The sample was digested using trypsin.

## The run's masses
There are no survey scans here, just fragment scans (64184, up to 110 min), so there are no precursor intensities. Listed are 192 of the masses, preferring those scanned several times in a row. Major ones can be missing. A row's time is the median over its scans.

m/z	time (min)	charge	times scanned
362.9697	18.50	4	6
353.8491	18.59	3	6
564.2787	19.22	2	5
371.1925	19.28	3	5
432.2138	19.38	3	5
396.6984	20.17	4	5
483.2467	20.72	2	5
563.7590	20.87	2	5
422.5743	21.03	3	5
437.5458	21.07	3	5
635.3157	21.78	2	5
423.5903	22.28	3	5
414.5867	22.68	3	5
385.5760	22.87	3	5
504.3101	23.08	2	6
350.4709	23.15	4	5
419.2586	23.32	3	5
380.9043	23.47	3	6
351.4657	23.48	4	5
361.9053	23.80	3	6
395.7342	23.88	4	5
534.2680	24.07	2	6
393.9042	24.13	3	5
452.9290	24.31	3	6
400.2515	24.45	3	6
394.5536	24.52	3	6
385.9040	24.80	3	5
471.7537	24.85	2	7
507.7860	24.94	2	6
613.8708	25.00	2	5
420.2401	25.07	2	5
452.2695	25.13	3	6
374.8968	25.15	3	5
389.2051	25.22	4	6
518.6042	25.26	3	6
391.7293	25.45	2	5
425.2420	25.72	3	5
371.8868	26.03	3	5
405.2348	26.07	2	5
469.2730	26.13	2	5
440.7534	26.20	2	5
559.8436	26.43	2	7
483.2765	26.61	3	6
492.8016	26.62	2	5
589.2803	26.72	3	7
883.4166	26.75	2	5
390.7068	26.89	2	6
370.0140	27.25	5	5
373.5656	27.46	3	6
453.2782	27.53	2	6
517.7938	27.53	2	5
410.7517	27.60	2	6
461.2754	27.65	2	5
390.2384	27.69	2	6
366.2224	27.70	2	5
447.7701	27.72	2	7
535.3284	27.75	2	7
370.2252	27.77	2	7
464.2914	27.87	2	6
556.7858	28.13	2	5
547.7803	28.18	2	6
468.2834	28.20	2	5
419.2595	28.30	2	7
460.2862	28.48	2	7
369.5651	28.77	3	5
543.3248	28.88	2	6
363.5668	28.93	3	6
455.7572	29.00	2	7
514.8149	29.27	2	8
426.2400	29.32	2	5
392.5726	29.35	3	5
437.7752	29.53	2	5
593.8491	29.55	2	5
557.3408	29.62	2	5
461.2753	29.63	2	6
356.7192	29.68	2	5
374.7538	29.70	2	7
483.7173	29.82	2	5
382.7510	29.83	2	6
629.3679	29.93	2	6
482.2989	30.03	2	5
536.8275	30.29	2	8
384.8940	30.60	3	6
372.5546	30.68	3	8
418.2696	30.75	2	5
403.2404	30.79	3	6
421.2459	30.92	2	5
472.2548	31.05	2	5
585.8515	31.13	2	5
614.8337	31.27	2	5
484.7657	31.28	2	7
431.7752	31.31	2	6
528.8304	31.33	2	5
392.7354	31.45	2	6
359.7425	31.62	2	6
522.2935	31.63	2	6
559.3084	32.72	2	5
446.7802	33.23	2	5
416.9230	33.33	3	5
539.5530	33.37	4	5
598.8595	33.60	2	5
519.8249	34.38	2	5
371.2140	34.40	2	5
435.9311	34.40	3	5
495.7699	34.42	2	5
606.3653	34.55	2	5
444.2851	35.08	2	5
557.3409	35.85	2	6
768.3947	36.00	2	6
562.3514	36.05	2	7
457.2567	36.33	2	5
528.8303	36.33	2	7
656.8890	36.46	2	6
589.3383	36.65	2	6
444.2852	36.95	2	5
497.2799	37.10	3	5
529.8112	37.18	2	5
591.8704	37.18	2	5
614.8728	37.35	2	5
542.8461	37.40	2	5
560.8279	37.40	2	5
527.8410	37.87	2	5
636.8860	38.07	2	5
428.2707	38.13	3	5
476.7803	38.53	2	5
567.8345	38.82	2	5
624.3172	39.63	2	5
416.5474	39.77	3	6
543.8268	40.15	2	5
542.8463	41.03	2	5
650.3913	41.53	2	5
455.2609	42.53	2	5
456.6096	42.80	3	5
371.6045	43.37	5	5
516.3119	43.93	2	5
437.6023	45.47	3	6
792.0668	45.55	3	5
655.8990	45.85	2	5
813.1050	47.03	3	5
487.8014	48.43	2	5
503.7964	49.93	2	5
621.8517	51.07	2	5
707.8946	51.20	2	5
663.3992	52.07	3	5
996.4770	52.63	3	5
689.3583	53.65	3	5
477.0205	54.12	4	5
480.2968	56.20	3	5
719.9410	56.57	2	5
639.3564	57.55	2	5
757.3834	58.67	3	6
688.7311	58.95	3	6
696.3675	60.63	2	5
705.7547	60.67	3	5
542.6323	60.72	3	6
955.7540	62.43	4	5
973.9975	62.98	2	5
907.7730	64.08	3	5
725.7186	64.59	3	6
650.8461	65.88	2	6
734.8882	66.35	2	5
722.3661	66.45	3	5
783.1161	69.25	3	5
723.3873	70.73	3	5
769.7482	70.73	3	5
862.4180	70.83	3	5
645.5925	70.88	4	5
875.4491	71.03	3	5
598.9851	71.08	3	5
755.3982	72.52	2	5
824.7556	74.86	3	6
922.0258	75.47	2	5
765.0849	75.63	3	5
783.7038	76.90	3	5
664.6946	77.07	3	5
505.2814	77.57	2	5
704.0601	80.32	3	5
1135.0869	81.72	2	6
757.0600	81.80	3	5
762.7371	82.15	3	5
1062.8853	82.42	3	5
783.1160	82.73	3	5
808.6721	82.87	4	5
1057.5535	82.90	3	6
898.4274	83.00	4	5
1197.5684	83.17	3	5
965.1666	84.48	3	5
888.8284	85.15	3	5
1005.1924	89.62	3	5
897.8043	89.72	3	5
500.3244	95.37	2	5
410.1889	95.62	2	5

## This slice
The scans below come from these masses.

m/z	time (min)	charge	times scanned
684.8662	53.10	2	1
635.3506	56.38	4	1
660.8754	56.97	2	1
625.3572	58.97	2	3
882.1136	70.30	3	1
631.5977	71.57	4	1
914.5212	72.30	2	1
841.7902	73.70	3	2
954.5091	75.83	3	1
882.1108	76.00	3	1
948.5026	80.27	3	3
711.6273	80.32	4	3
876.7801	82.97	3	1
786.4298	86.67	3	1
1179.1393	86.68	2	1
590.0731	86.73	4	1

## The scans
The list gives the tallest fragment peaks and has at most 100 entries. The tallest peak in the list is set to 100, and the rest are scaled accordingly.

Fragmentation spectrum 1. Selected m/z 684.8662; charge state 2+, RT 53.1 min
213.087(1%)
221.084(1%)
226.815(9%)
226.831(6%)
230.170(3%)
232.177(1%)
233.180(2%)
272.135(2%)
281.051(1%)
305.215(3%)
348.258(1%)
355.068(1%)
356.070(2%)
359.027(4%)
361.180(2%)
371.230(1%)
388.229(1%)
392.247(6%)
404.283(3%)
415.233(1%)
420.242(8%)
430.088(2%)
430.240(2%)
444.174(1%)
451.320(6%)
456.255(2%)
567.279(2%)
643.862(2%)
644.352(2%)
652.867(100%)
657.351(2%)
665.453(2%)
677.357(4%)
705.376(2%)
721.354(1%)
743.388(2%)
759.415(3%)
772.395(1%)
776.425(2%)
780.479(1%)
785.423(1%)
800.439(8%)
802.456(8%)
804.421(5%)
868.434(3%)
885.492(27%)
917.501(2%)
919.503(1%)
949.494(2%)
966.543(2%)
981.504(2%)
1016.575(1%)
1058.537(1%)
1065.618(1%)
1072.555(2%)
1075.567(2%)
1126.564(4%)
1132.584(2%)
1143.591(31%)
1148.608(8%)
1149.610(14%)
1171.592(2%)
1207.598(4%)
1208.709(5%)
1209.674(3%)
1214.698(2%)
Proposed peptide: [TMTpro]-DM[Oxidation]PGFIVNR - good
Fragment matches:
y2-17 272.135
tag ion 305.215
y3 388.229
a1 392.247
b1 420.242
b2 567.279
p-64^2 652.867
b4-64 657.351
b4 721.354
y7-17 785.423
y7 802.456
b5-64 804.421
b5 868.434
y8-64 885.492
b6-64 917.501
y8 949.494
b6 981.504
b7-64 1016.575

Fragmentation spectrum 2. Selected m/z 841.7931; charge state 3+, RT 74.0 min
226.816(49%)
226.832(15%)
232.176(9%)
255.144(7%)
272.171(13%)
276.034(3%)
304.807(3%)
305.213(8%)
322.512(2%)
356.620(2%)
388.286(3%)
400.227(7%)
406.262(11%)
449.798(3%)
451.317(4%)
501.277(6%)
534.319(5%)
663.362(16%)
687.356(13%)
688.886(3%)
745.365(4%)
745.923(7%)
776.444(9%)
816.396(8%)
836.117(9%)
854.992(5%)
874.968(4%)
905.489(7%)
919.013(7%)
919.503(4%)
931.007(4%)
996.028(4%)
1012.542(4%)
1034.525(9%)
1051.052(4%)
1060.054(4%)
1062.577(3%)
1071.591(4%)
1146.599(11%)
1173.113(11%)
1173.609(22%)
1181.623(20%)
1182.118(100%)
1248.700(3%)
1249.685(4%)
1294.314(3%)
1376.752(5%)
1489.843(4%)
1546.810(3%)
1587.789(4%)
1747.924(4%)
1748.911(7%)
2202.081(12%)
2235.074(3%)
Proposed peptide: [TMTpro]-TQQ[Deamidated]IEELQK[TMTpro]EWTQPR - good
Fragment matches:
y2-17 255.144
y2 272.171
tag ion 305.213
y3 400.227
b1 406.262
y4 501.277
b2 534.319
b3 663.362
y5 687.356
y8^2 688.886
b4 776.444
y6 816.396
p-17^3 836.117
b5 905.489
b10^2 919.013
y12^2 931.007
b6 1034.525
y14-17^2 1051.052
b12^2 1062.577
y7 1248.700
y8 1376.752
y9 1489.843
y11 1747.924

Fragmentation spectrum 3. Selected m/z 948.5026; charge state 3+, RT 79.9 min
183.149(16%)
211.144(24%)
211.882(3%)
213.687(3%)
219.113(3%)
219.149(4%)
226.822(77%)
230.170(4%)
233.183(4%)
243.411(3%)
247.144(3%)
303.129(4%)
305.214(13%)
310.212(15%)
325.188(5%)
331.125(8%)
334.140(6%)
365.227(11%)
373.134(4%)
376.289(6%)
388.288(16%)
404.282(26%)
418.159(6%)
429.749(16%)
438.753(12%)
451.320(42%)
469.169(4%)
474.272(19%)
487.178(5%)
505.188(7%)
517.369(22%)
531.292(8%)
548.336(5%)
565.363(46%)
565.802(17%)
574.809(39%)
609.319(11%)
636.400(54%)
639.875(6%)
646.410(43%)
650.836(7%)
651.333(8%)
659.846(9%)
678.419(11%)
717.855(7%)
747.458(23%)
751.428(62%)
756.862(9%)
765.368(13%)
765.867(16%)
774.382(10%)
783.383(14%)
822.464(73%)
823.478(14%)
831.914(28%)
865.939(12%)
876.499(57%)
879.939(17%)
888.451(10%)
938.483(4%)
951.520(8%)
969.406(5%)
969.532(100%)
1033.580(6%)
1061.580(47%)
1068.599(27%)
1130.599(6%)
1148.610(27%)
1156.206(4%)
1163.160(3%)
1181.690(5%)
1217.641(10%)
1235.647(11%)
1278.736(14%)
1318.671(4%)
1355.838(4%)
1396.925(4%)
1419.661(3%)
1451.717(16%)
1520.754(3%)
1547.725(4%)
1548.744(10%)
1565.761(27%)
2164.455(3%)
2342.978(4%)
Proposed peptide: [TMTpro]-VLETEANSSTDNPLVFADANK[TMTpro] - firm
Fragment matches:
internal PL-28 183.149
internal PL 211.144
internal FA 219.113
internal VF-28 219.149
internal VF 247.144
tag ion 305.214
internal PLV 310.212
internal NPL 325.188
internal TDN 331.125
internal FAD 334.140
a1 376.289
b1 404.282
internal STDN 418.159
y1 451.320
b2 517.369
y2-17 548.336
y2 565.363
y3 636.400
y9^2 639.875
b3 646.410
b4 747.458
y4 751.428
y5 822.464
b5 876.499
y6-18 951.520
y6 969.532
a7 1033.580
b7 1061.580
y7 1068.599
b8-18 1130.599
b8 1148.610
y8 1181.690
b9-18 1217.641
b9 1235.647
y9 1278.736
b10-18 1318.671
b11 1451.717
b12-17 1548.744
b12 1565.761

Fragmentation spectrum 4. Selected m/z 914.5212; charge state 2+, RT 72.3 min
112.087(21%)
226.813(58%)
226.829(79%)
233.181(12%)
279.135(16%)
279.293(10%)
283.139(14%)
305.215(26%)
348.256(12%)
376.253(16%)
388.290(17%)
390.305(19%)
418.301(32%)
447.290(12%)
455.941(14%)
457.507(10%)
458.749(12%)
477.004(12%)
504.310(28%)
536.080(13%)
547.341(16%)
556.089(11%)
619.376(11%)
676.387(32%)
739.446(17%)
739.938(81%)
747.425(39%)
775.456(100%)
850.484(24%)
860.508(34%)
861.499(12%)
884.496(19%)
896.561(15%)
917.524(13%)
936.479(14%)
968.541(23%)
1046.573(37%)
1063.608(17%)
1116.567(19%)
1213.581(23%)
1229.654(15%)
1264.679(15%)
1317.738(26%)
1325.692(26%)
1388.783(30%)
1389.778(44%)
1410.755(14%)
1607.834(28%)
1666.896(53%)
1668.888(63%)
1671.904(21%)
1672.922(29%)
Proposed peptide: [TMTpro]-IEEALGEK[TMTpro]APY - firm
Fragment matches:
y2 279.135
tag ion 305.215
a1 390.305
b1 418.301
b2 547.341
internal GEK[TMTpro] 619.376
b3 676.387
b8^2 739.938
b4 747.425
b9^2 775.456
b5 860.508
b6 917.524
y6 968.541
b7 1046.573
y7-18 1063.608
y9-17 1264.679
y10 1410.755

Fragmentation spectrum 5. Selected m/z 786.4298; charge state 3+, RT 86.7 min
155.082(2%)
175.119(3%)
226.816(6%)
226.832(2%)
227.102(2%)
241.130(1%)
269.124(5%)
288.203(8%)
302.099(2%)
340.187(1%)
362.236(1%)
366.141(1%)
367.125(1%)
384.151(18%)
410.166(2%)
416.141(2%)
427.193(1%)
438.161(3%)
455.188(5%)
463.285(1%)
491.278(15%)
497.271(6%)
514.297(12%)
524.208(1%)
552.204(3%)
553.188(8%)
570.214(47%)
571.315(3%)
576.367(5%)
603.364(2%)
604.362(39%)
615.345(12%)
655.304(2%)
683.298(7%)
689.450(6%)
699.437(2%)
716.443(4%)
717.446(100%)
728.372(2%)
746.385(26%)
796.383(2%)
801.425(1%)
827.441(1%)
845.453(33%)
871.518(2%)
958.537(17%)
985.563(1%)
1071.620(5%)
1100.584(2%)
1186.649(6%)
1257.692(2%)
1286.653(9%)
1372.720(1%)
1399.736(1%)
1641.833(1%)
Proposed peptide: [TMTpro]-GEILPGNDADLLVMTPELR - firm
Fragment matches:
internal PG 155.082
y1 175.119
internal PE 227.102
internal PGN 269.124
y2 288.203
internal DAD 302.099
internal PEL 340.187
b1 362.236
internal PGND 384.151
internal NDAD 416.141
internal PGNDA 455.188
a2 463.285
b2 491.278
y4-17 497.271
y4 514.297
internal PGNDAD 570.214
a3 576.367
b3 604.362
y5 615.345
a4 689.450
b4-18 699.437
b4 717.446
y6-18 728.372
y6 746.385
y7-18 827.441
y7 845.453
b6 871.518
y8 958.537
b7 985.563
y9 1071.620
b8 1100.584
y10 1186.649
y11 1257.692
b10 1286.653
y12 1372.720
b11 1399.736

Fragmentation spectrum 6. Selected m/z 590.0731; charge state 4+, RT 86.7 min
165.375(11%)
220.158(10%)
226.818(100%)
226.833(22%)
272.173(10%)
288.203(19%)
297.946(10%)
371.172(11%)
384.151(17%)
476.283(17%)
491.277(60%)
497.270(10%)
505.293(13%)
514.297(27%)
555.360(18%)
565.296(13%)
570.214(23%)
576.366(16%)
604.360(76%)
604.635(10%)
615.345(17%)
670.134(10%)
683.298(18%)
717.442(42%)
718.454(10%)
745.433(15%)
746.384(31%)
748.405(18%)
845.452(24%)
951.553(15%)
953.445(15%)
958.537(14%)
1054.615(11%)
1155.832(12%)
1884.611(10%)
Same neutral mass as scan 5, in a different charge state and at about the same time. Recurring here: that scan's b3, b4, y2, y4, y5, y6, y7 and y8.
Proposed peptide: [TMTpro]-GEILPGNDADLLVMTPELR - firm
Fragment matches:
y2 288.203
internal PGND 384.151
b2 491.277
y4-17 497.270
y4 514.297
internal PGNDAD 570.214
a3 576.366
b3 604.360
y5 615.345
b4 717.442
y6 746.384
y7 845.452
y8 958.537

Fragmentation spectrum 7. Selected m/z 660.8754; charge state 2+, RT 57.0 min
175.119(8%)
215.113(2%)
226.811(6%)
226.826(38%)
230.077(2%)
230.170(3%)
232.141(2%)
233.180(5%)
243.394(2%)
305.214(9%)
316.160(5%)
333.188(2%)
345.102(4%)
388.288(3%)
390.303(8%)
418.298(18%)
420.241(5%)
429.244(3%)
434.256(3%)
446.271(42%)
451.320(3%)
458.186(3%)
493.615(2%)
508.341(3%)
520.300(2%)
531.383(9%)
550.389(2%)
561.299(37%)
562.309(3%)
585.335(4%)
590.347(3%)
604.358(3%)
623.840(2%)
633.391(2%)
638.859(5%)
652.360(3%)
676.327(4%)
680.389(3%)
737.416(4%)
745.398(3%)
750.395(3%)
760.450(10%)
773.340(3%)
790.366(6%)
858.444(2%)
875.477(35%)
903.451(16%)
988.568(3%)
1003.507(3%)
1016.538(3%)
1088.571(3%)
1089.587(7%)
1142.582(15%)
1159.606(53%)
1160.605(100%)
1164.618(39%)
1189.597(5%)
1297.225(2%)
Proposed peptide: [TMTpro]-ITGVTDPTGR - fair
Fragment matches:
y1 175.119
y2-17 215.113
y2 232.141
tag ion 305.214
y3-17 316.160
y3 333.188
a1 390.303
b1 418.298
p-17^2 652.360
y9 903.451
b7 988.568

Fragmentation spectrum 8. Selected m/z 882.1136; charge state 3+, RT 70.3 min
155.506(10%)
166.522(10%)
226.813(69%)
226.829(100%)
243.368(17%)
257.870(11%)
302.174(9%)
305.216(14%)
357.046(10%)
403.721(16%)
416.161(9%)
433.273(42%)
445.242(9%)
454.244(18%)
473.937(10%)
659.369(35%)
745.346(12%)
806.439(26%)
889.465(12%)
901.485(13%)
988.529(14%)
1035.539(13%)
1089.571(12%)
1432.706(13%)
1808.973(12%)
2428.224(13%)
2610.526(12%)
Proposed peptide: [TMTpro]-QPEFTQIDVETSFM[Oxidation]TAPQVR - tentative
Fragment matches:
tag ion 305.216
b1 433.273
b3 659.369
b4 806.439
b5-18 889.465
y8-64 901.485
b6 1035.539
y10-64 1089.571
y13-64 1432.706

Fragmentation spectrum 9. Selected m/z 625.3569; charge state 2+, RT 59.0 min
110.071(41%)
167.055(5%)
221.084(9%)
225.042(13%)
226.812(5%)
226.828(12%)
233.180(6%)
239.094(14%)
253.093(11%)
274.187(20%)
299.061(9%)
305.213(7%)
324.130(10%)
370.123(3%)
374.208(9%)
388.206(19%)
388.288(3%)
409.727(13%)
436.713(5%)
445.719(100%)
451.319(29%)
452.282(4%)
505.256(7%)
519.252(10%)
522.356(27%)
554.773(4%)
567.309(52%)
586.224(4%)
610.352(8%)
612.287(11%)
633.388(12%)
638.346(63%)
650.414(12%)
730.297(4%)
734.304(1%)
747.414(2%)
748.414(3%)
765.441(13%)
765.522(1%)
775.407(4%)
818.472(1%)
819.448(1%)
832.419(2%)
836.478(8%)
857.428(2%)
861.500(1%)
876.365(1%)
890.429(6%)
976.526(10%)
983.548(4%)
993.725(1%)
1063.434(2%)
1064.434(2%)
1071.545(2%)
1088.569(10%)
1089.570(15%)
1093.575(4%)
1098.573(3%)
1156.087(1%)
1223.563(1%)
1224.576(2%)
Proposed peptide: [TMTpro]-LNSLEDVR - tentative; alternatively [TMTpro]-IGDGTLDVR - speculative
The fragments do not clearly separate these candidates.
Fragment matches, taking the likeliest candidate:
y2 274.187
tag ion 305.213
y7 832.419
b5 861.500
b6 976.526
Probable second peptide in the scan: [TMTpro]-FDAHDFADQAK[TMTpro], 3+, precursor 625.00. Ions: y1 451.319, y2 522.356, b2 567.309, b3 638.346, y3 650.414, y4 765.441, b4 775.407, y5 836.478, b5 890.429, y6 983.548, y7 1098.573, b8 1223.563

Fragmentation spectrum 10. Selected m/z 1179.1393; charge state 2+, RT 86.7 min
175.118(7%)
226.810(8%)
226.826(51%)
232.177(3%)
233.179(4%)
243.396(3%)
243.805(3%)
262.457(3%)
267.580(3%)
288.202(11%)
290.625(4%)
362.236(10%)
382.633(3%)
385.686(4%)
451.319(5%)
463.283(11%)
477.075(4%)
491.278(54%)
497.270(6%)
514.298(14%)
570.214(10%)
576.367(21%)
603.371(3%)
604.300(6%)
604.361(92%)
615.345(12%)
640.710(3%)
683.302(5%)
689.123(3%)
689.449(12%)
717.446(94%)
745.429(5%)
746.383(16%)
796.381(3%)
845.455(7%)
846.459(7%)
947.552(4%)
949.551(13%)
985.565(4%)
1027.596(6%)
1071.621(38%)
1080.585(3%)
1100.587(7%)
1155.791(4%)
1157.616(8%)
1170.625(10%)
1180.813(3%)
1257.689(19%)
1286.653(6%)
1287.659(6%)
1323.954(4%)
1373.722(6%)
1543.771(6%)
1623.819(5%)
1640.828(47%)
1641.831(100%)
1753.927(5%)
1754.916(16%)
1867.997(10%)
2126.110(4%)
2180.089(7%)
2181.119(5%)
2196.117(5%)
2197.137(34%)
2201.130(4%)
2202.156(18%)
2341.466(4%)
The same neutral mass as scan 6, at another charge and at about the same time. Recurring here: scan 6's b2, b3, b4, y2, y4, y5, y6 and y7.
Proposed peptide: [TMTpro]-GEILPGNDADLLVMTPELR - firm
Fragment matches:
y1 175.118
y2 288.202
b1 362.236
a2 463.283
b2 491.278
y4-17 497.270
y4 514.298
internal PGNDAD 570.214
a3 576.367
b3 604.361
y5 615.345
a4 689.449
b4 717.446
y6 746.383
y7 845.455
y7 iso1 846.459
b7 985.565
y9 1071.621
b8 1100.587
p-17^2 1170.625
y11 1257.689
b10 1286.653
b10 iso1 1287.659
y14 1543.771
y15 1640.828
y16 1753.927

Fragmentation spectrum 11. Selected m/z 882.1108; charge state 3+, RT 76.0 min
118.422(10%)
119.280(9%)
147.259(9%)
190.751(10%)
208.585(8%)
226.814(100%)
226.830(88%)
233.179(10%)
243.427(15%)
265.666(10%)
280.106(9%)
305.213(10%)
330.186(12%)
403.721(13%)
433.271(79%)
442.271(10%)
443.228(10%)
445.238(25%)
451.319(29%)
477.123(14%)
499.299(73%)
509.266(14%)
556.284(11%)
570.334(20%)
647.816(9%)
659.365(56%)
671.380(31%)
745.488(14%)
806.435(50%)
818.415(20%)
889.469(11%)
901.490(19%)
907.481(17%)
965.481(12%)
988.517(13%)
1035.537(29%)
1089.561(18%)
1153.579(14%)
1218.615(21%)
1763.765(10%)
Proposed peptide: [TMTpro]-QPEFTQIDVETSFM[Oxidation]TAPQVR - firm
Fragment matches:
tag ion 305.213
b1 433.271
y4 499.299
y5 570.334
b3 659.365
y6 671.380
b4 806.435
y7 818.415
b5-18 889.469
y8-64 901.490
b5 907.481
y8 965.481
y9-64 988.517
b6 1035.537
y10-64 1089.561

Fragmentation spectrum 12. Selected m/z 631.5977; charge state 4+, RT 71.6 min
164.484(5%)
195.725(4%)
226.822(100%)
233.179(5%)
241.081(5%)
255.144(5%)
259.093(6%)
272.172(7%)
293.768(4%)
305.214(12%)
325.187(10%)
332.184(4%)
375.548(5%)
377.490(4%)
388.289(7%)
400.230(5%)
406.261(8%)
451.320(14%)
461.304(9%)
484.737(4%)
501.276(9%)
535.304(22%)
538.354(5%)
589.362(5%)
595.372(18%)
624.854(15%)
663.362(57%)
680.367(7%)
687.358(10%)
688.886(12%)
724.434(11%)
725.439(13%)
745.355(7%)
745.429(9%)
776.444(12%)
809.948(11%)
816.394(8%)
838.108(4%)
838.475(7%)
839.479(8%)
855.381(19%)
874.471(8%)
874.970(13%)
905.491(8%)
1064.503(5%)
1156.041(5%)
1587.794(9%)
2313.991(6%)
The same neutral mass as scan 2, at another charge, but 2 min earlier. A modification may sit on another residue here, which would move the fragments between the two sites. The peaks in common include that scan's b4, b5, y2, y3, y4, y5, y6 and y8^2.
Proposed peptide: [TMTpro]-TQ[Deamidated]QIEELQK[TMTpro]EWTQPR - firm
Fragment matches:
y2-17 255.144
y2 272.172
tag ion 305.214
y3 400.230
b1 406.261
y4 501.276
b2 535.304
y7^2 624.854
b3 663.362
y8-17^2 680.367
y5 687.358
y8^2 688.886
y9^2 745.429
b4 776.444
y10^2 809.948
y6 816.394
y11^2 874.471
y11^2 iso1 874.970
b5 905.491

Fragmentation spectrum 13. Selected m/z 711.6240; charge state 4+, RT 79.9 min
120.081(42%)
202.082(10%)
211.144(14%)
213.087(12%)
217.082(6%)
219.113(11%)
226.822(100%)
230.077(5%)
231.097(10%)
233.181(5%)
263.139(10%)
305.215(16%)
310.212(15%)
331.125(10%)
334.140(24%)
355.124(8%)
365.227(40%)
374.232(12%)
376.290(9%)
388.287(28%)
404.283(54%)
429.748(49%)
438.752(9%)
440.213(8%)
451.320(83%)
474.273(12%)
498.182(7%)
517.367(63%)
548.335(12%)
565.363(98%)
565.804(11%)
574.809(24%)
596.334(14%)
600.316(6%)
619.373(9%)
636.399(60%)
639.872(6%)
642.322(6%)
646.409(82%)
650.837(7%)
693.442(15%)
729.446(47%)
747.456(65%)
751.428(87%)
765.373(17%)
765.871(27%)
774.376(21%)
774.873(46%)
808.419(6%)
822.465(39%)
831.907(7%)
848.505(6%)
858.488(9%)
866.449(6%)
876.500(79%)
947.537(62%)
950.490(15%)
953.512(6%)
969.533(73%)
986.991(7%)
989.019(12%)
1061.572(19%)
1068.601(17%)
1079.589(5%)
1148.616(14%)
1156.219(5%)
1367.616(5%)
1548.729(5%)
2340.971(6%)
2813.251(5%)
The same neutral mass as scan 3, at another charge and at about the same time. Recurring here: that scan's y1, y2, y3, y4, y5, y6, y7 and y9^2.
Proposed peptide: [TMTpro]-VLETEANSSTDNPLVFADANK[TMTpro] - good
Fragment matches:
imm(F) 120.081
internal NS 202.082
internal PL 211.144
internal ET-18 213.087
internal TD 217.082
internal FA 219.113
internal DN 230.077
internal ET 231.097
tag ion 305.215
internal PLV 310.212
internal TDN 331.125
internal FAD 334.140
a1 376.290
b1 404.283
internal DNPL 440.213
y1 451.320
b2 517.367
y2-17 548.335
y2 565.363
y3-17 619.373
y3 636.399
y9^2 639.872
b3 646.409
b4-18 729.446
b4 747.456
y4 751.428
y5 822.465
a5 848.505
b5-18 858.488
b5 876.500
b6 947.537
y6 969.533
b7 1061.572
y7 1068.601
b8 1148.616
b12-17 1548.729

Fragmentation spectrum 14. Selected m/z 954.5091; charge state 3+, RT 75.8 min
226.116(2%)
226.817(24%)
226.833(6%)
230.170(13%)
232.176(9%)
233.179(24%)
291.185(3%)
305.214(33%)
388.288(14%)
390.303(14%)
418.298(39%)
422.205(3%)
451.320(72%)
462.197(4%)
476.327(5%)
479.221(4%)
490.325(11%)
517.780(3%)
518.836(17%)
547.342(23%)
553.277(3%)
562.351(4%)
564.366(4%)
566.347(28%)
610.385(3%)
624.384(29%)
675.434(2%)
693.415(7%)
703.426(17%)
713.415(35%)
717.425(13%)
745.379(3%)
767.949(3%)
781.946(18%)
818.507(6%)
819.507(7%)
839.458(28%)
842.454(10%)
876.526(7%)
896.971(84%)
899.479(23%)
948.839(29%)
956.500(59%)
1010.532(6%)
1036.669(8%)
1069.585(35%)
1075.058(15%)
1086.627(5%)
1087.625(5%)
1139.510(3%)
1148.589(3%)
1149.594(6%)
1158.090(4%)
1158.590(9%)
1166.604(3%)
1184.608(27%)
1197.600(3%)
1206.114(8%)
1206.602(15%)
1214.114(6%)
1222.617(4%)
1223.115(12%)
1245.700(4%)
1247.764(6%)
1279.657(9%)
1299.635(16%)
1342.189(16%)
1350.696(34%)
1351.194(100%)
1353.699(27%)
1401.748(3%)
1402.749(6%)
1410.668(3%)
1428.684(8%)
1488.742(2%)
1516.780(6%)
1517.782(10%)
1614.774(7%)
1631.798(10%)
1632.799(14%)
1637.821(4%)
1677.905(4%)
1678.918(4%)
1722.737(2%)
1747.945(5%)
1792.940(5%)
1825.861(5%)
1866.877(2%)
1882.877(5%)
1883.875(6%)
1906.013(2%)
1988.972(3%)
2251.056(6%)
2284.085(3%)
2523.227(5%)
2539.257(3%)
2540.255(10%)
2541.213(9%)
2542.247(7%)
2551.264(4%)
Proposed peptide: [TMTpro]-IEK[TMTpro]GPNWEDDLGGEFDK[TMTpro] - firm
Fragment matches:
tag ion 305.214
a1 390.303
b1 418.298
y1 451.320
b3^2 490.325
b4^2 518.836
b2 547.342
internal EK[TMTpro] 562.351
y2 566.347
b6^2 624.384
y3 713.415
b7^2 717.425
b8^2 781.946
b9^2 839.458
y4 842.454
b10^2 896.971
y5 899.479
p-17^3 948.839
y6 956.500
b13^2 1010.532
b4 1036.669
y7 1069.585
b14^2 1075.058
b15^2 1148.589
y15^2 1158.090
y15^2 iso1 1158.590
y8-18 1166.604
y8 1184.608
b16-17^2 1197.600
b16^2 1206.114
y16-17^2 1214.114
y16^2 1222.617
b6 1247.764
y9 1299.635
y10-18 1410.668
y10 1428.684
y11 1614.774
b9 1677.905
b9 iso1 1678.918
b10 1792.940
y13 1825.861
y14 1882.877
y14 iso1 1883.875
b11 1906.013

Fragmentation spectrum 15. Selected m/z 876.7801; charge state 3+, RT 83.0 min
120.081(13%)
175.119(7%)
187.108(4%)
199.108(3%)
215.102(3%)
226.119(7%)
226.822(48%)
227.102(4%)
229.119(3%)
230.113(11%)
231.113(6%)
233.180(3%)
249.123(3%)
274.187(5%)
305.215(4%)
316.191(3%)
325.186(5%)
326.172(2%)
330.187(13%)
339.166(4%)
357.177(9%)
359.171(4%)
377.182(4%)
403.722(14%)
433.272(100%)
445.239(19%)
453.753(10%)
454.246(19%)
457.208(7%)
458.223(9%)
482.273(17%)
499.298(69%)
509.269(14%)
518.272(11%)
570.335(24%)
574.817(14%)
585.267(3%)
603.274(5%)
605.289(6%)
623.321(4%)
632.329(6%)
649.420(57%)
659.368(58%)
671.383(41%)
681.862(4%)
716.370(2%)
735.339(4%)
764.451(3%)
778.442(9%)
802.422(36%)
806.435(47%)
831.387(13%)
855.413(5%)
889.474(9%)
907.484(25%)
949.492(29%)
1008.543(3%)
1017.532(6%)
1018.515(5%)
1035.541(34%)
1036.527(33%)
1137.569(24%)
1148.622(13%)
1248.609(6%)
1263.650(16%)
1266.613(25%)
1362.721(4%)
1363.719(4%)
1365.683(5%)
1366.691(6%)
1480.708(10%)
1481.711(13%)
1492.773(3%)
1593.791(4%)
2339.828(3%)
Compared with scan 11, the neutral mass is about 15.99 Da lighter. Shared peaks include that scan's b1, b3, b4, b5, b6, y4, y5 and y6. Moved by the same mass: scan 11's y7 to 802.422, y8 to 949.492.
Proposed peptide: [TMTpro]-QPEFTQIDVETSFMTAPQVR - firm
Fragment matches:
imm(F) 120.081
y1 175.119
internal DV-28 187.108
internal PE-28 199.108
internal DV 215.102
internal PQ 226.119
internal PE 227.102
internal ID 229.119
internal TQ 230.113
internal FT-18 231.113
internal FT 249.123
y2 274.187
tag ion 305.215
internal PQV 325.186
internal QID 357.177
internal FTQ-18 359.171
internal FTQ 377.182
b1 433.272
internal TQID 458.223
y4-17 482.273
y4 499.298
y5 570.335
internal PEFTQ 603.274
b3 659.368
y6 671.383
a4 778.442
y7 802.422
b4 806.435
b5-18 889.474
b5 907.484
y8 949.492
b6-18 1017.532
b6-17 1018.515
b6 1035.541
y9 1036.527
y10 1137.569
b7 1148.622
y11-18 1248.609
b8 1263.650
y11 1266.613
b9 1362.721
b9 iso1 1363.719
y12 1365.683
y12 iso1 1366.691
y13 1480.708
y13 iso1 1481.711
y14 1593.791

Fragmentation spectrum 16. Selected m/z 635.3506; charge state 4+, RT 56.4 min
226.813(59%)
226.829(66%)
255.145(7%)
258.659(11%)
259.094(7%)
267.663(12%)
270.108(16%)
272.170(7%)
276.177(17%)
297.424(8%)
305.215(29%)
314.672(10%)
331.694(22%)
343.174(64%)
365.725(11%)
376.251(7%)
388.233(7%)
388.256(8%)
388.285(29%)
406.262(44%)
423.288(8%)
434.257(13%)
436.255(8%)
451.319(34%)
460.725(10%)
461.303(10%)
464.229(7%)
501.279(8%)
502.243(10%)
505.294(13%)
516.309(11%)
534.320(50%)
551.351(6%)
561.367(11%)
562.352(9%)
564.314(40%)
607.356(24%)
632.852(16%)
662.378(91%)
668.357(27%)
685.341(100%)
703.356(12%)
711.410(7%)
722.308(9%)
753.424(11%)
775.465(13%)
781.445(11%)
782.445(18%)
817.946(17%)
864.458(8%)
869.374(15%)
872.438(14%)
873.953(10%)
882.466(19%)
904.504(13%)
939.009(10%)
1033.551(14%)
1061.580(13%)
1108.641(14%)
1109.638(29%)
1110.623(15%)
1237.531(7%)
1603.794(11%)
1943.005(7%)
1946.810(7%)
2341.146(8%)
Against scan 12, this peptide measures about 15.01 Da heavier. Shared peaks include that scan's b1, y2 and y4.
Proposed peptide: [TMTpro]-TQQIEELQK[TMTpro]EW[Oxidation]TQPR - good
Fragment matches:
y2-17 255.145
internal EE 259.094
y2 272.170
tag ion 305.215
y5-18^2 343.174
b1 406.262
y4 501.279
b2-18 516.309
b2 534.320
internal QK[TMTpro] 561.367
internal K[TMTpro]E 562.352
y7^2 632.852
b3 662.378
y5-18 685.341
y5 703.356
y9^2 753.424
b4 775.465
y10^2 817.946
y11-17^2 873.953
y11^2 882.466
b5 904.504
y12^2 939.009
b6 1033.551

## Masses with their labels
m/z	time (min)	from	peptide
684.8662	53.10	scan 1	[TMTpro]-DM[Oxidation]PGFIVNR
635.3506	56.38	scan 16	[TMTpro]-TQQIEELQK[TMTpro]EW[Oxidation]TQPR
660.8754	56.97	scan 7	[TMTpro]-ITGVTDPTGR (uncertain)
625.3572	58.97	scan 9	[TMTpro]-LNSLEDVR (only a guess)
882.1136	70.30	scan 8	[TMTpro]-QPEFTQIDVETSFM[Oxidation]TAPQVR (uncertain)
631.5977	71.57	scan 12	[TMTpro]-TQ[Deamidated]QIEELQK[TMTpro]EWTQPR
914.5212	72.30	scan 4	[TMTpro]-IEEALGEK[TMTpro]APY
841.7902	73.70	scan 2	[TMTpro]-TQQ[Deamidated]IEELQK[TMTpro]EWTQPR
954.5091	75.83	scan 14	[TMTpro]-IEK[TMTpro]GPNWEDDLGGEFDK[TMTpro]
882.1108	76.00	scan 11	[TMTpro]-QPEFTQIDVETSFM[Oxidation]TAPQVR
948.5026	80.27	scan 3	[TMTpro]-VLETEANSSTDNPLVFADANK[TMTpro]
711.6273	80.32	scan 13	[TMTpro]-VLETEANSSTDNPLVFADANK[TMTpro]
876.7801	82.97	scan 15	[TMTpro]-QPEFTQIDVETSFMTAPQVR
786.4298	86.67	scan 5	[TMTpro]-GEILPGNDADLLVMTPELR
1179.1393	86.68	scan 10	[TMTpro]-GEILPGNDADLLVMTPELR
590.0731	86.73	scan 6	[TMTpro]-GEILPGNDADLLVMTPELR